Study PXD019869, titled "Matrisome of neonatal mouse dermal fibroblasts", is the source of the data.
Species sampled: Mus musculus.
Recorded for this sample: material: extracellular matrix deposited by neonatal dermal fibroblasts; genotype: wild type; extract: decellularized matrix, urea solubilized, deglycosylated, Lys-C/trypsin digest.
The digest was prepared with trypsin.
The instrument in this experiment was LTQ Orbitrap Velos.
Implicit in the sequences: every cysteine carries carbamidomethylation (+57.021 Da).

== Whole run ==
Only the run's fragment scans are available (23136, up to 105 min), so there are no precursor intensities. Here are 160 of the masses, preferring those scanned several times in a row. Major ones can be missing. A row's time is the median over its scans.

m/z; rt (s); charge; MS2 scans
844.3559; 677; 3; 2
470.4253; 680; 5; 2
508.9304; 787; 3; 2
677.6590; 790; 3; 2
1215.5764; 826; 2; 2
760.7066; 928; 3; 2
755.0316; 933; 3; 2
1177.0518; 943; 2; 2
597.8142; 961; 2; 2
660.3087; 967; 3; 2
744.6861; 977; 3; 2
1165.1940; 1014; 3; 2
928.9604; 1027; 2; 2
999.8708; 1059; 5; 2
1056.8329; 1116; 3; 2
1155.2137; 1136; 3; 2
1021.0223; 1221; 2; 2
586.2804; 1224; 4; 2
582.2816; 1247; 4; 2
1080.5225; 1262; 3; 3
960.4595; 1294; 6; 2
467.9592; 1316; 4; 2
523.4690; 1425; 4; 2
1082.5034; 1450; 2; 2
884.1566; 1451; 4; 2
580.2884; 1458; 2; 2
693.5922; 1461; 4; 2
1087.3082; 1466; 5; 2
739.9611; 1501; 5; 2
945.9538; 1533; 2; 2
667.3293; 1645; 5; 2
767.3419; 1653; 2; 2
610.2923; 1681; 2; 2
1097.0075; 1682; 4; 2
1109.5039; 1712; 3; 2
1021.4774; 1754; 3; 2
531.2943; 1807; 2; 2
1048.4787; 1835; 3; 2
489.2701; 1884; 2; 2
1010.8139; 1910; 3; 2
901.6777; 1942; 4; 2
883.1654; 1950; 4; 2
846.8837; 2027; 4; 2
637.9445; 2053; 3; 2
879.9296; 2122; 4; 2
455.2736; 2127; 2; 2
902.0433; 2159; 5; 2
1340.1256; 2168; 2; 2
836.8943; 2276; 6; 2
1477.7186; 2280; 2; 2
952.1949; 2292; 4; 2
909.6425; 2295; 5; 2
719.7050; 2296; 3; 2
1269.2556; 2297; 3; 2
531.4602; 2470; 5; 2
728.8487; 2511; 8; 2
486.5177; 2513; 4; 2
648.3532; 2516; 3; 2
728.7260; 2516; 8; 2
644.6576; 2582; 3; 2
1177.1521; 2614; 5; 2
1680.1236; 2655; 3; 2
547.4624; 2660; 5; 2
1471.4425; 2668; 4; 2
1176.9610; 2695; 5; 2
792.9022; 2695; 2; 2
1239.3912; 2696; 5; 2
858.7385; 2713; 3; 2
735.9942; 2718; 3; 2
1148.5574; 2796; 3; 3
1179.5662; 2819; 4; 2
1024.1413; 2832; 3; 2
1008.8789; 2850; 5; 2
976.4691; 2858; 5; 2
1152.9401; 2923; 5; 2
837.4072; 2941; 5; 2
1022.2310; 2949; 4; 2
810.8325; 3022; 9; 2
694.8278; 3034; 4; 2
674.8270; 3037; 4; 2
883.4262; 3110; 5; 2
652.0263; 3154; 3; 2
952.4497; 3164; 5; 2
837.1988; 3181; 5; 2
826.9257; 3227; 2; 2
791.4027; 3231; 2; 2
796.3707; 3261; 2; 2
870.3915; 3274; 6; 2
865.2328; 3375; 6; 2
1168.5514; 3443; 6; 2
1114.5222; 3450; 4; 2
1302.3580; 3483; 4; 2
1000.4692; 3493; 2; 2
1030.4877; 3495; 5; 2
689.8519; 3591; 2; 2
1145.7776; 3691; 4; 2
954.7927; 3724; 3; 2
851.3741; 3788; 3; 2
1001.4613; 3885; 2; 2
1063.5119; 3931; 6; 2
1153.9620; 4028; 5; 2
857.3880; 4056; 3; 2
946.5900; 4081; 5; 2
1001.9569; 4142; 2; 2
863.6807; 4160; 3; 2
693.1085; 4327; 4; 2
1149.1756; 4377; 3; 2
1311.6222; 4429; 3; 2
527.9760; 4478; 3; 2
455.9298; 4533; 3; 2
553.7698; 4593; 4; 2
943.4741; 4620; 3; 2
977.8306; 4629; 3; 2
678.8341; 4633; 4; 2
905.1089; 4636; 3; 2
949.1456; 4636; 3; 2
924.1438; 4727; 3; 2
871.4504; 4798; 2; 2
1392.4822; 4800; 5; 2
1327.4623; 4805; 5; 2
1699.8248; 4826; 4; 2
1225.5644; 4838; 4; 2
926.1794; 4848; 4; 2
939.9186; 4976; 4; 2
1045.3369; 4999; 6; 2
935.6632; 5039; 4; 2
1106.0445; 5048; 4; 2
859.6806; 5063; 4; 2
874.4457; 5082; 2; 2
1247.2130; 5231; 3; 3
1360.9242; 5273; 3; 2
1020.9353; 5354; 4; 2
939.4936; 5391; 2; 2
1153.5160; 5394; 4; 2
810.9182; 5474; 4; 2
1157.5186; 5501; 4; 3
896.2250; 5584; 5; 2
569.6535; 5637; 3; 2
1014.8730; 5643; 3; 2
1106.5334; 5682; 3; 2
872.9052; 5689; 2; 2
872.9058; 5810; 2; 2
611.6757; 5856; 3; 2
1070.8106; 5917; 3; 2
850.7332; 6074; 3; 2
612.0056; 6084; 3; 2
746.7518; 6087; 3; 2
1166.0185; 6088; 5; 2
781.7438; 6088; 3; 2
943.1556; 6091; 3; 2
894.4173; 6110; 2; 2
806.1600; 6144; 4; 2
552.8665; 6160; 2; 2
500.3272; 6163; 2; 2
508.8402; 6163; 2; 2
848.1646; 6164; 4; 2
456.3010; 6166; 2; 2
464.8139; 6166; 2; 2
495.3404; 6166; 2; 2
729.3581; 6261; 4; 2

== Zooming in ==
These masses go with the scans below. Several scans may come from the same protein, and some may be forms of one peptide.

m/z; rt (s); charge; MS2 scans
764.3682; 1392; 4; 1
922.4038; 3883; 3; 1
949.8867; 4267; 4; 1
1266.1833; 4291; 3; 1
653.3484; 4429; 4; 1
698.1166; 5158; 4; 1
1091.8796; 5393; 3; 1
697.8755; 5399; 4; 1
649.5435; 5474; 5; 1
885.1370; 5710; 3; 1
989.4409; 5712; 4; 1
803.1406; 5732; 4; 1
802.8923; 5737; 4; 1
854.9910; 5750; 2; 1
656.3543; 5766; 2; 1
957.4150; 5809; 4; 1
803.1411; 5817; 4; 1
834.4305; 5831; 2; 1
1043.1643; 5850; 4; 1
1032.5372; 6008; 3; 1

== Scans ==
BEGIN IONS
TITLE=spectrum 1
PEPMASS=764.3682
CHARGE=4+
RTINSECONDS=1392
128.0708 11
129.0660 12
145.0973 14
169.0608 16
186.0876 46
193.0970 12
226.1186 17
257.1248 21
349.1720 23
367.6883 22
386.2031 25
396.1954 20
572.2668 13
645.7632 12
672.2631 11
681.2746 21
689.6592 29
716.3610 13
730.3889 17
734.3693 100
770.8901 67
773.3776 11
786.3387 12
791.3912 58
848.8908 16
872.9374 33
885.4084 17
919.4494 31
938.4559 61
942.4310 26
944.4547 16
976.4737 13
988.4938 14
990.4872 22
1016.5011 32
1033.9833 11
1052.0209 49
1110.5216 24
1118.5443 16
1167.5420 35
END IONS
Rank 1: unknown

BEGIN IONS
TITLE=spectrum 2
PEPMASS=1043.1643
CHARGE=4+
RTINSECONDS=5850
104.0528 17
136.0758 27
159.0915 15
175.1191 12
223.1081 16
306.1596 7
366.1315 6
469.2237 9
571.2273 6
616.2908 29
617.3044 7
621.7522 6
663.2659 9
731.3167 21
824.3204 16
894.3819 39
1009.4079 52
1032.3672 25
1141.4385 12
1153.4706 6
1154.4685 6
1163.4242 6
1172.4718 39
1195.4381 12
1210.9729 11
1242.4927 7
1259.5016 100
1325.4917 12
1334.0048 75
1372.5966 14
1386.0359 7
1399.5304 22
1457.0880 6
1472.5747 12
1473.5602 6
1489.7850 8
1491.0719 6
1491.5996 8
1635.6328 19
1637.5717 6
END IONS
Rank 1: RCPYSCWMTTEYPSHYGEDMDMISYDYDFYMR, probability 0.99
Annotation: y9 1259.50 | b21^2 1334.00 | y7 1009.41 | y6 894.38 | y8 1172.47 | y4 616.29 | imm. Y 136.08 | b22^2 1399.53 | y5 731.32 | b12 1635.63 | imm. M 104.05 | b6 824.32 | imm. W 159.09 | y10 1372.60 | b8 1141.44 | b11 1472.57 | b21-NH3^2 1325.49 | y1 175.12 | b19^2 1210.97 | b10-H2O^2 663.27 | y3 469.22 | y2 306.16 | b9 1242.49 | b9^2 621.75 | b24-NH3^2 1491.07 | y8-H2O 1154.47 | b18^2 1153.47 | b8^2 571.23 | internal-SYD 366.13

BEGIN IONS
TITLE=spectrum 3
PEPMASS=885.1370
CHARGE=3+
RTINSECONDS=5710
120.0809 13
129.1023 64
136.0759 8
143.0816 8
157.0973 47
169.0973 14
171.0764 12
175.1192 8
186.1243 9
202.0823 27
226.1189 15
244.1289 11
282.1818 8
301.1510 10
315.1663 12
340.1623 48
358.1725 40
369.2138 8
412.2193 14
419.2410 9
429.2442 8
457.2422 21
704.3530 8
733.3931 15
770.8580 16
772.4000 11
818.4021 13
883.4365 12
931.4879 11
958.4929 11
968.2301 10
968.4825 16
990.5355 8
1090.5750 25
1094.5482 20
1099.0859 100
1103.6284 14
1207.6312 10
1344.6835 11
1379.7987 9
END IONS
Rank 1: (carb)-ISNVPAISNKLEHLYLNNNSIEK, probability 0.90
Annotation: y19^2 1099.09 | a1 129.10 | b3-H2O 340.16 | b1 157.10 | b3 358.17 | internal-SN 202.08 | y19-NH3^2 1090.58 | b4 457.24 | y9 1094.55 | b2-H2O 226.12 | internal-PA 169.10 | y7 818.40 | internal-ISN 315.17 | y8 931.49 | y11 1344.68 | y16^2 958.49 | b2 244.13 | y10 1207.63 | internal-SNV 301.15 | imm. Y 136.08 | internal-PAI 282.18 | a4 429.24 | y6 704.35 | internal-PAIS 369.21

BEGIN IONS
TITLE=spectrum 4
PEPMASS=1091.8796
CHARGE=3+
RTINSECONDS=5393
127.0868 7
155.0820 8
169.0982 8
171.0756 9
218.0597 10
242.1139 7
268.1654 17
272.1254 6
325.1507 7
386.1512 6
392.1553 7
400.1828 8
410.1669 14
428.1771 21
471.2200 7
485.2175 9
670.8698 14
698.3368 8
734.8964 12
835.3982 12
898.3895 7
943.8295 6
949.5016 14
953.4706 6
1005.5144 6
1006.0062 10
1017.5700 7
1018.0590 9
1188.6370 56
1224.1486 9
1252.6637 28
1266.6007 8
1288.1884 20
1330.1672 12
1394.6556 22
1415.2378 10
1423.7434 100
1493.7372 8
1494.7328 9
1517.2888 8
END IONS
Rank 1: unidentified
Some peaks fit a peptide that may have been co-isolated: GCPAVMPIDHVYGTLGIVGATTTQHYSDVSK (3+, m/z 1092.21): b2 218.06 | b4 386.15 | b5 485.22 | y6 698.34 | y7 835.40 | y11 1266.60 | y13 1394.66

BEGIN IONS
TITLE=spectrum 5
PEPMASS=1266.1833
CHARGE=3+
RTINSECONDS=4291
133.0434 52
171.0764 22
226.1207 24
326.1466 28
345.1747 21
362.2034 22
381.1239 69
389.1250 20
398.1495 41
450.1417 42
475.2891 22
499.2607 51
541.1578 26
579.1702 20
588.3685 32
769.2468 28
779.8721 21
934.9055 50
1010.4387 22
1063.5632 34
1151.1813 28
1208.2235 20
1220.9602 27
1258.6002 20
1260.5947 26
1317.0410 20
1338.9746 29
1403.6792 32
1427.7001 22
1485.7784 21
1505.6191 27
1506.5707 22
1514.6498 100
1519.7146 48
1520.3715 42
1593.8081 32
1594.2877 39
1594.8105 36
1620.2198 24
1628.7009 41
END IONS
Rank 1: YGCCPMPNAICCSDHLHCCPQDTVCDLIQSK, probability 0.90
Annotation: y25^2 1514.65 | b3 381.12 | imm. C(cam) 133.04 | y27^2 1628.70 | y9 1063.56 | y12 1403.68 | y5 588.37 | b6 769.25 | y25-H2O^2 1505.62 | b4 541.16 | y3 362.20 | y4 475.29 | y3-NH3 345.17 | y21^2 1317.04

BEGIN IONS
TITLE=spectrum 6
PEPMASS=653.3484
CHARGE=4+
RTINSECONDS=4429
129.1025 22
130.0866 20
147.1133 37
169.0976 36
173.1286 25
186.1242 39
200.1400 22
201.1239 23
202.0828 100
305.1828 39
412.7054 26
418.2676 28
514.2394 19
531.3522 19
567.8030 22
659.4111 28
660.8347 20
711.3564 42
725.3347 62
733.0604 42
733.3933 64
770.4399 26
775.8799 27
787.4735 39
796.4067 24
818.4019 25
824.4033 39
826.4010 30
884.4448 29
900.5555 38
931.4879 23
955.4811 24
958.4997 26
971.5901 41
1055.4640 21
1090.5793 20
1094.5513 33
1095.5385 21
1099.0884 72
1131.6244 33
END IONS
Against scan 3, this peptide measures about 43.02 Da lighter. The peaks in common include scan 3's y7, y8, y9, y16^2 and y19^2.
Rank 1: ISNVPAISNKLEHLYLNNNSIEK, probability 0.90
Annotation: y19^2 1099.09 | y19^3 13C 733.39 | y19^3 733.06 | y1 147.11 | y9 1094.55 | y16^2 958.50 | a2 173.13 | y7 818.40 | y8 931.49 | b2 201.12 | y1-H2O 129.10 | y1-NH3 130.09 | y19-NH3^2 1090.58
Apparently also in the isolation window: GRDQGPNVCALQQILGTK (3+, m/z 652.34): y3 305.18 | y4 418.27 | b5 514.24 | y5 531.35 | y6 659.41 | b7 725.33 | y7 787.47 | b8 824.40 | y8 900.56 | y9 971.59 | y10 1131.62

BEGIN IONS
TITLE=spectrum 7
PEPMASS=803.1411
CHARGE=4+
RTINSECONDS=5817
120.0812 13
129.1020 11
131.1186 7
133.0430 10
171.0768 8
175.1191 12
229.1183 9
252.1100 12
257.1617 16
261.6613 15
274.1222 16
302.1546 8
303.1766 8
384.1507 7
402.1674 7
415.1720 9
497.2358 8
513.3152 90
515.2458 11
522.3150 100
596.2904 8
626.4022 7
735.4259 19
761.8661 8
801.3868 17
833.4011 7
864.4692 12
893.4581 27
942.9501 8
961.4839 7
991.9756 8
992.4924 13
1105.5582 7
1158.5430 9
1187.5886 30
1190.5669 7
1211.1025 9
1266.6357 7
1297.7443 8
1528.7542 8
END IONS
Rank 1: IN(deam)GTQICPNNLVAFHDFSSDLENVPHLR at M+1, probability 0.85
Annotation: y4 522.32 | y6 735.43 | internal-IC 274.12 | y4^2 261.66 | imm. F 120.08 | y1 175.12 | y7 864.47 | b5 515.25 | imm. C(cam) 133.04 | b2 229.12 | y21^2 1211.10 | b5-H2O 497.24 | y11 1266.64 | y19^2 1105.56 | y14^2 833.40

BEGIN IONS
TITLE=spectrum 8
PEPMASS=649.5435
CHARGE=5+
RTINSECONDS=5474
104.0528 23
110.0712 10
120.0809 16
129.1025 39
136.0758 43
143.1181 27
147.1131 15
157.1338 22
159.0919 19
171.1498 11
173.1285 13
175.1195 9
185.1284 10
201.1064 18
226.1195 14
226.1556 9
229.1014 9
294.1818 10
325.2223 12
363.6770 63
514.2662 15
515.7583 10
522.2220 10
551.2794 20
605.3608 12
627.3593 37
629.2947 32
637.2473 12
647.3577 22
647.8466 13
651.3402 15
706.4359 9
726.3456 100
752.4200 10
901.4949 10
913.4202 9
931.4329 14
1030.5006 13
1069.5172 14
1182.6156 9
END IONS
Rank 1: MPPKVPQAIHQLYLDSNKIETIPN(deam)GYFK at M+1, probability 0.65; else MPPKVPQAIHQLYLDSN(deam)KIETIPN(deam)GYFK, probability 0.15
Annotation, taking the likeliest candidate: y6 726.35 | y6^2 363.68 | imm. Y 136.08 | y1-H2O 129.10 | y5 629.29 | imm. M 104.05 | internal-AI-CO 157.13 | a2 201.11 | imm. F 120.08 | y4 514.27 | y1 147.11 | internal-PQ 226.12 | y9 1069.52 | internal-PKV 325.22 | b13^2 752.42 | internal-AI 185.13 | imm. H 110.07 | y2 294.18 | y10 1182.62 | b2 229.10 | internal-PK 226.16

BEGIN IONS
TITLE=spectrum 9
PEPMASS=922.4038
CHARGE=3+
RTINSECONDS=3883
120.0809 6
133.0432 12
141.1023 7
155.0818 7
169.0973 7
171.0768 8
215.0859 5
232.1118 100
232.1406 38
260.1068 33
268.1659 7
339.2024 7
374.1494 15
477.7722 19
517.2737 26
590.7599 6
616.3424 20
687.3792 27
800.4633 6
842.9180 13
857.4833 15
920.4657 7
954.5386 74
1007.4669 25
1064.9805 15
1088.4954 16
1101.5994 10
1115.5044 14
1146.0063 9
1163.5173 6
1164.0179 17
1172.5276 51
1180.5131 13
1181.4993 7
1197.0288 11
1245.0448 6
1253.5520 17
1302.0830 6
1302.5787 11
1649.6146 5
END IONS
Rank 1: GGTCVNTEGSFQCDCPLGHELSPSR, probability 0.45; else CINMEGSFRCSCEPGYEVTPDKK at M+1, probability 0.05
Annotation, taking the likeliest candidate: imm. C(cam) 133.04 | y20^2 1146.01 | imm. F 120.08

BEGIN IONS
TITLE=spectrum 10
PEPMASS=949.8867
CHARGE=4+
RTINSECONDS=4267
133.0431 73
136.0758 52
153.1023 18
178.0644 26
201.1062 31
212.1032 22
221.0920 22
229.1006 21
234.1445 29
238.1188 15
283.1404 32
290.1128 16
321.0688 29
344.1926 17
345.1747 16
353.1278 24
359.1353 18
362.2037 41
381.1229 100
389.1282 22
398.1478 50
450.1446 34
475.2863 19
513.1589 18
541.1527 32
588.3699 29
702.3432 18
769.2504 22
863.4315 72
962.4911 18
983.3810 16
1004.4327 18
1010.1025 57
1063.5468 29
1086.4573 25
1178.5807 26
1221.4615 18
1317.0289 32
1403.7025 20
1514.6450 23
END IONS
The same neutral mass as scan 5, in a different charge state and at about the same time. The peaks in common include that scan's b6, y3, y4, y5, y9, y12, y21^2 and y25^2.
Rank 1: YGCCPMPNAICCSDHLHCCPQDTVCDLIQSK, probability 0.90
Annotation: b3 381.12 | imm. C(cam) 133.04 | y7 863.43 | y25^3 1010.10 | imm. Y 136.08 | y3 362.20 | y21^2 1317.03 | internal-PNA 283.14 | b4 541.15 | internal-PM-CO 201.11 | internal-CC 321.07 | y2 234.14 | y5 588.37 | y9 1063.55 | y10 1178.58 | a3 353.13 | y25^2 1514.65 | b6 769.25 | b2 221.09 | internal-PN 212.10 | internal-CPM 389.13 | internal-PM 229.10 | y12 1403.70 | y4 475.29 | y8 962.49 | a4 513.16 | y12^2 702.34 | y3-H2O 344.19 | y3-NH3 345.17

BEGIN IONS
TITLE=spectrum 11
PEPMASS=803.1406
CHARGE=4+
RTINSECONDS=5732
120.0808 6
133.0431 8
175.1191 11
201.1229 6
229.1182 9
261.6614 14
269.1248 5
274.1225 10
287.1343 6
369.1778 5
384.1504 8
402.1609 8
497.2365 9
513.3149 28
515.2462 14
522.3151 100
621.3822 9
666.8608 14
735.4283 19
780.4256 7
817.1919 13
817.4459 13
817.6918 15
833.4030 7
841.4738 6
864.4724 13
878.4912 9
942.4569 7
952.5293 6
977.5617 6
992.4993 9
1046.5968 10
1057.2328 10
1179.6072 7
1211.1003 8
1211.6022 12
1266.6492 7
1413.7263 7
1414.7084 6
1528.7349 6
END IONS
Rank 1: IN(deam)GTQICPNNLVAFHDFSSDLENVPHLR at M+1, probability 0.40; else IN(deam)GTQICPNN(deam)LVAFHDFSSDLENVPHLR, probability 0.25; else IN(deam)GTQICPN(deam)NLVAFHDFSSDLENVPHLR, probability 0.25
Annotation, taking the likeliest candidate: y4 522.32 | y6 735.43 | y4^2 261.66 | b5 515.25 | y7 864.47 | y21^2 13C 1211.60 | y1 175.12 | internal-IC 274.12 | b2 229.12 | y5 621.38 | b5-H2O 497.24 | imm. C(cam) 133.04 | internal-N(deam)GTQ 402.16 | y21^2 1211.10 | y16^2 942.46 | y12 1413.73 | y10 1179.61 | y11 1266.65 | y14^2 833.40 | y8 977.56 | y13 1528.73 | imm. F 120.08 | internal-GTQ 287.13 | a2 201.12 | internal-GTQ-H2O 269.12 | b4-H2O 369.18

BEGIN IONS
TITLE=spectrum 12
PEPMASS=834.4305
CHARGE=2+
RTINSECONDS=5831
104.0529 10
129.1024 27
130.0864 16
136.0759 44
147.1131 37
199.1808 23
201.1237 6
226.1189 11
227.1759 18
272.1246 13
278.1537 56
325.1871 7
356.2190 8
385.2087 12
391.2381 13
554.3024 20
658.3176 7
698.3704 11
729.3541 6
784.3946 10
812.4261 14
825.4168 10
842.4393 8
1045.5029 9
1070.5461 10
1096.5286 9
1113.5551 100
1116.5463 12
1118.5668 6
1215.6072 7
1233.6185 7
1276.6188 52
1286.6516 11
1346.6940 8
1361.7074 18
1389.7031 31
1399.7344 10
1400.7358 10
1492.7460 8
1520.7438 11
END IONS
Rank 1: DLRRHM(ox)LTHTNEK at M+1, probability 0.55
Annotation: y1 147.11 | y1-H2O 129.10 | y1-NH3 130.09 | b12 1520.74 | b6 825.42 | imm. M 104.05 | a12 1492.75 | y7 842.44 | a2 201.12 | y6 729.35

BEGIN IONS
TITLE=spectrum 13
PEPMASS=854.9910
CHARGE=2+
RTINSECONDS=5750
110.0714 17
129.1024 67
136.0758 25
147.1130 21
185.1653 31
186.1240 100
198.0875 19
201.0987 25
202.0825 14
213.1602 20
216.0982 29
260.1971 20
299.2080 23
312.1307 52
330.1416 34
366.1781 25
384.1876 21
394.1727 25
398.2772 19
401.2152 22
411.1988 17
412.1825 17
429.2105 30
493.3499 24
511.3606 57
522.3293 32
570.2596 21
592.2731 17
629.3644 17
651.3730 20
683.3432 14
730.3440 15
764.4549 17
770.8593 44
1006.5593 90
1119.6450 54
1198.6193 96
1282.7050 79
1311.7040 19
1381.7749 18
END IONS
Rank 1: VLGKLPSLAFLYMEK, probability 0.90
Annotation: y10 1198.62 | y1-H2O 129.10 | b5 511.36 | a2 185.17 | imm. Y 136.08 | b5-H2O 493.35 | internal-LGK 299.21 | y1 147.11 | y4 570.26 | b2 213.16 | y11 1311.70 | b4 398.28 | internal-PSLAFL 629.36 | y5 683.34
Apparently also in the isolation window: GGSQVYIGNALEYVLK (2+, m/z 855.95): b3 202.08 | y2 260.20 | b4 330.14 | b5 429.21 | y4 522.33 | b6 592.27 | y5 651.37 | y6 764.45 | y9 1006.56 | y10 1119.65 | y11 1282.71 | y12 1381.77

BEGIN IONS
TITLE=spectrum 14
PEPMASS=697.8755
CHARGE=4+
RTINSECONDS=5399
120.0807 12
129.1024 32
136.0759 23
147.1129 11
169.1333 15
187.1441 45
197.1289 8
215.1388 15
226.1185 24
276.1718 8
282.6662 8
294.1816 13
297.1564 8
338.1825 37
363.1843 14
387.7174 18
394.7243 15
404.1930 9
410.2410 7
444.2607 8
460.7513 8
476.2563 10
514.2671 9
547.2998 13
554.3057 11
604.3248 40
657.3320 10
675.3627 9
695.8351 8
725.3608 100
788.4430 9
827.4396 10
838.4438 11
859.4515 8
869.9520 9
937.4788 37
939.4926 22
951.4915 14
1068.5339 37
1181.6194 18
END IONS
Rank 1: VPQAIHQLYLDSNKIETIPNGYFK, probability 0.99
Annotation: y6 725.36 | internal-TI-CO 187.14 | y9 1068.53 | y1-H2O 129.10 | internal-PQ 226.12 | imm. Y 136.08 | y8 939.49 | y10 1181.62 | b7^2 387.72 | a2 169.13 | internal-TI 215.14 | y16^2 951.49 | y6^2 363.18 | y2 294.18 | internal-PQAIH 547.30 | imm. F 120.08 | y7 838.44 | y1 147.11 | y15^2 869.95 | y4 514.27 | b2 197.13 | internal-PQA 297.16 | b8^2 444.26 | y2-H2O 276.17 | internal-PQAI 410.24

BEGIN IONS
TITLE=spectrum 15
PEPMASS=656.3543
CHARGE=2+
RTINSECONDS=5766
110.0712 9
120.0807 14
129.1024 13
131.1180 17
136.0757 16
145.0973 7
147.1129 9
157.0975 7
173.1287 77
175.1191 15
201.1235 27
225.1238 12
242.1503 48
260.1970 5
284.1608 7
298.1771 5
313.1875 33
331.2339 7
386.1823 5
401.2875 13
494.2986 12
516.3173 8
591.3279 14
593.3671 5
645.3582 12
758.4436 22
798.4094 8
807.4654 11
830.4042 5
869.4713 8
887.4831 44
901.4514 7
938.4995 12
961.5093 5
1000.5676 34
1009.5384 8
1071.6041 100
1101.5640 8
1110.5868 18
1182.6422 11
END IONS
Rank 1: LPSLAFLYMEK, probability 0.90
Annotation: imm. Y 136.08 | imm. F 120.08 | y1-H2O 129.10 | y1 147.11 | y9 1101.56 | y7 901.45 | y6 830.40 | b3 298.18
Apparently also in the isolation window: TVTAMDVVYALK (2+, m/z 655.86): b2 201.12 | y2 260.20 | y3 331.23 | y4 494.30 | y5 593.37 | y7 807.47 | y8 938.50 | y9 1009.54 | y10 1110.59

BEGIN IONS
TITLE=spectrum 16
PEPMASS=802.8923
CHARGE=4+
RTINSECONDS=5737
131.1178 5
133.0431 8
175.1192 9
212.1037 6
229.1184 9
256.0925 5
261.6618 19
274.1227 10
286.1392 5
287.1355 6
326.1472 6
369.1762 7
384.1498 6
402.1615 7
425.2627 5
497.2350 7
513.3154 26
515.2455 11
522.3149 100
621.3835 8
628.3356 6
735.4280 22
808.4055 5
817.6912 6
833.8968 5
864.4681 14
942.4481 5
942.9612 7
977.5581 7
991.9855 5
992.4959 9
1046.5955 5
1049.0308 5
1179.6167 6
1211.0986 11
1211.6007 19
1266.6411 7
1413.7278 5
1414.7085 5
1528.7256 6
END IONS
Rank 1: IN(deam)GTQICPNNLVAFHDFSSDLENVPHLR, probability 0.98
Annotation: y4 522.31 | y6 735.43 | y21^2 13C 1211.60 | y4^2 261.66 | y7 864.47 | y21^2 1211.10 | b5 515.25 | internal-IC 274.12 | y17^2 13C 992.50 | b2 229.12 | y1 175.12 | y5 621.38 | imm. C(cam) 133.04 | y11 1266.64 | y8 977.56 | b5-H2O 497.24 | internal-N(deam)GTQ 402.16 | b4-H2O 369.18 | internal-PN 212.10 | internal-PNN 326.15 | y13 1528.73 | internal-GTQ 287.14 | y10 1179.62 | b6 628.34 | y16^2 942.45 | y12 1413.73 | b3 286.14 | y17^2 991.99 | y3 425.26

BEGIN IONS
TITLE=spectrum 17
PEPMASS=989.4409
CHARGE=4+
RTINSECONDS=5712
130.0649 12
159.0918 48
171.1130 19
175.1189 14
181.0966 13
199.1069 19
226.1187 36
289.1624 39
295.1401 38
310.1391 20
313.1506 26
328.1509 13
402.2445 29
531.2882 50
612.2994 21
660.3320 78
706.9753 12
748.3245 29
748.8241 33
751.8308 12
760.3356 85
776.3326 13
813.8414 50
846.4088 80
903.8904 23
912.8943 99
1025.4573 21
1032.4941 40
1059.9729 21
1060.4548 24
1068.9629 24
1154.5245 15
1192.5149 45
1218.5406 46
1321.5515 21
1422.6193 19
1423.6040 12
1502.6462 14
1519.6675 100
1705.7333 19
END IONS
Rank 1: KEGSDRQWNYACMPTPQSLGEPTECWWEEINR, probability 0.99
Annotation: y11 1519.67 | b15^2 912.89 | y11^2 760.34 | y6 846.41 | y5 660.33 | b13^2 813.84 | y4 531.29 | imm. W 159.09 | b21^2 1218.54 | y8 1192.51 | y7 1032.49 | y2 289.16 | internal-PQS-H2O 295.14 | internal-PQ 226.12 | b12^2 13C 748.82 | b12^2 748.32 | y3 402.24 | internal-PQS 313.15 | b18-NH3^2 1060.45 | b18^2 1068.96 | b15-H2O^2 903.89 | internal-PQSLGE 612.30 | y9 1321.55 | b18-H2O^2 1059.97 | b17^2 1025.46 | internal-EPT-H2O 310.14 | internal-LG 171.11 | y10 1422.62 | internal-PT 199.11 | y13 1705.73 | y11-NH3 1502.65 | y1 175.12 | internal-EPT 328.15 | internal-PT-H2O 181.10 | y11-NH3^2 751.83

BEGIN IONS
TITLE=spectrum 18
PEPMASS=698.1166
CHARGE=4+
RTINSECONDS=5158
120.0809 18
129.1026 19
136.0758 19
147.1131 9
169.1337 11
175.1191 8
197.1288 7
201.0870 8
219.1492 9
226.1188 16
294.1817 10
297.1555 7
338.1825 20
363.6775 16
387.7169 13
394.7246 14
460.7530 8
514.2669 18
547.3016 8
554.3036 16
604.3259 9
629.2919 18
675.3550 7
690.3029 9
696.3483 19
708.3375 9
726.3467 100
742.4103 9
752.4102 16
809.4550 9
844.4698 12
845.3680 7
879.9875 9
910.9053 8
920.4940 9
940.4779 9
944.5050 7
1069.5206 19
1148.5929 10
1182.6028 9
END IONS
Relative to scan 14, the neutral mass is about 0.96 Da heavier. The peaks in common include scan 14's b2, b7^2, y1, y2 and y4. Shifted by that mass: scan 14's y8 to 940.48, y9 to 1069.52, y10 to 1182.60.
Rank 1: VPQAIHQLYLDSNKIETIPN(deam)GYFK, probability 0.90
Annotation: y6 726.35 | y9 1069.52 | imm. Y 136.08 | y1-H2O 129.10 | y5 629.29 | y4 514.27 | imm. F 120.08 | internal-PQ 226.12 | y6^2 363.68 | b7^2 387.72 | a2 169.13 | y2 294.18 | y10 1182.60 | y1 147.11 | y8 940.48 | internal-PQAIH 547.30 | b2 197.13 | internal-PQA 297.16 | internal-PQAIHQ 675.36

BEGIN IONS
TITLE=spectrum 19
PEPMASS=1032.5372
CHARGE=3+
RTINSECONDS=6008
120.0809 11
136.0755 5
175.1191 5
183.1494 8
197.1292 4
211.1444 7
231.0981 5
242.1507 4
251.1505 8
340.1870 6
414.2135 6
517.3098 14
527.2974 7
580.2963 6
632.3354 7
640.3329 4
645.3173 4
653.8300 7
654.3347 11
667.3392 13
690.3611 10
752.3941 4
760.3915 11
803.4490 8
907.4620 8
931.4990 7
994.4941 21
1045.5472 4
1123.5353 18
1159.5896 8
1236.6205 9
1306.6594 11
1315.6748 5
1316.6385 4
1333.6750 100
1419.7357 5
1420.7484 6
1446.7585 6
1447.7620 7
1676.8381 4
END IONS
Rank 1: IHYLYLQNNFITELPLESFQN(deam)ATGLR, probability 0.98
Annotation: y12 1333.68 | y9 994.49 | y10 1123.54 | y5 517.31 | y12^2 667.34 | imm. F 120.08 | y7 760.39 | b10^2 13C 654.33 | b10 1306.66 | b5 690.36 | y11 1236.62 | internal-LP-CO 183.15 | y8 907.46 | b6 803.45 | b9 1159.59 | b2 251.15 | y6 632.34 | b10^2 653.83 | b7 931.50 | internal-LP 211.14 | b4 527.30 | y13 13C 1447.76 | b3 414.21 | y13 1446.76 | b9^2 580.30 | b11 13C 1420.75 | internal-ELP 340.19 | y1 175.12 | internal-TE 231.10 | b11 1419.74 | y12-H2O 1315.67 | imm. Y 136.08 | y15 1676.84 | b8 1045.55 | b10-NH3^2 645.32 | y12-NH3 1316.64 | internal-LQ 242.15

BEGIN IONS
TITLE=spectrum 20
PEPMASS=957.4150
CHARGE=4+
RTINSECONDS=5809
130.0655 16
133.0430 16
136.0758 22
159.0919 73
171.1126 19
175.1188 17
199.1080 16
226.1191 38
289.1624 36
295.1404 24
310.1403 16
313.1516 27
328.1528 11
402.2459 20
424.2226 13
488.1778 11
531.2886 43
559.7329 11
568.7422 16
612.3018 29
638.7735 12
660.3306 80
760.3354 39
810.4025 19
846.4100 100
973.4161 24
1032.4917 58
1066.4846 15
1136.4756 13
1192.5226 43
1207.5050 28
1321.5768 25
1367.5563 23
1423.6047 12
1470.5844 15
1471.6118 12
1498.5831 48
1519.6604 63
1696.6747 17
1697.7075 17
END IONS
Compared with scan 17, the neutral mass is about 128.10 Da lighter. Shared peaks include that scan's y4, y5, y6, y7, y8, y9, y11 and y11^2.
Rank 1: EGSDRQWNYACMPTPQSLGEPTECWWEEINR, probability 0.99
Annotation: y6 846.41 | y5 660.33 | imm. W 159.09 | y11 1519.66 | y7 1032.49 | b12 1498.58 | y4 531.29 | y8 1192.52 | y11^2 760.34 | internal-PQ 226.12 | y2 289.16 | internal-PQSLGE 612.30 | b10 1207.51 | internal-PQS 313.15 | y9 1321.58 | b8 973.42 | internal-PQS-H2O 295.14 | b11 1367.56 | imm. Y 136.08 | y3 402.25 | internal-LG 171.11 | y1 175.12 | b14 1696.67 | imm. C(cam) 133.04 | internal-PT 199.11 | b9^2 568.74 | internal-EPT-H2O 310.14 | a12 1470.58 | b9 1136.48 | internal-PTPQ 424.22 | internal-PTEC 488.18 | b9-H2O^2 559.73 | internal-EPT 328.15

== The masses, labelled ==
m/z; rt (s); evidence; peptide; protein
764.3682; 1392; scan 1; no label; -
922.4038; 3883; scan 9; GGTCVNTEGSFQCDCPLGHELSPSR (only a guess); -
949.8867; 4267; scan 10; YGCCPMPNAICCSDHLHCCPQDTVCDLIQSK; Grn
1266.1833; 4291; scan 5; YGCCPMPNAICCSDHLHCCPQDTVCDLIQSK; Grn
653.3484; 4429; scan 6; ISNVPAISNKLEHLYLNNNSIEK; Prelp
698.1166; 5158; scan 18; VPQAIHQLYLDSNKIETIPN(deam)GYFK; Prelp
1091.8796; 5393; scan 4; no label; -
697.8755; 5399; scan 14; VPQAIHQLYLDSNKIETIPNGYFK; Prelp
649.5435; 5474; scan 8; MPPKVPQAIHQLYLDSNKIETIPN(deam)GYFK at M+1 (uncertain); Prelp, if the peptide is right
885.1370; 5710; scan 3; (carb)-ISNVPAISNKLEHLYLNNNSIEK; Prelp
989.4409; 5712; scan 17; KEGSDRQWNYACMPTPQSLGEPTECWWEEINR; Dpt
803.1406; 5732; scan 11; IN(deam)GTQICPNNLVAFHDFSSDLENVPHLR at M+1 (modification uncertain); Prelp
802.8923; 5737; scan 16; IN(deam)GTQICPNNLVAFHDFSSDLENVPHLR; Prelp
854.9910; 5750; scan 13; VLGKLPSLAFLYMEK; Prelp
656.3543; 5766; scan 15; LPSLAFLYMEK; Prelp
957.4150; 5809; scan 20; EGSDRQWNYACMPTPQSLGEPTECWWEEINR; Dpt
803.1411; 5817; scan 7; IN(deam)GTQICPNNLVAFHDFSSDLENVPHLR at M+1; Prelp
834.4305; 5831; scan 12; DLRRHM(ox)LTHTNEK at M+1 (uncertain); -
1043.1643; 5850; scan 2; RCPYSCWMTTEYPSHYGEDMDMISYDYDFYMR; Dpt
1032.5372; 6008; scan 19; IHYLYLQNNFITELPLESFQN(deam)ATGLR; Prelp

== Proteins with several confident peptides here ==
- Scans 2, 17 and 20: 3 peptides of Dermatopontin (Dpt, Q9QZZ6). These scans cover residues 66-97 and 138-169 of its 201 residues.
- Scans 3, 6, 7, 11, 13, 14, 15, 16, 18 and 19: 6 peptides of Prolargin (Prelp, Q9JK53). These scans cover residues 100-125, 141-155, 236-259 and 299-349 of its 378 residues. Scan 8 may belong here too.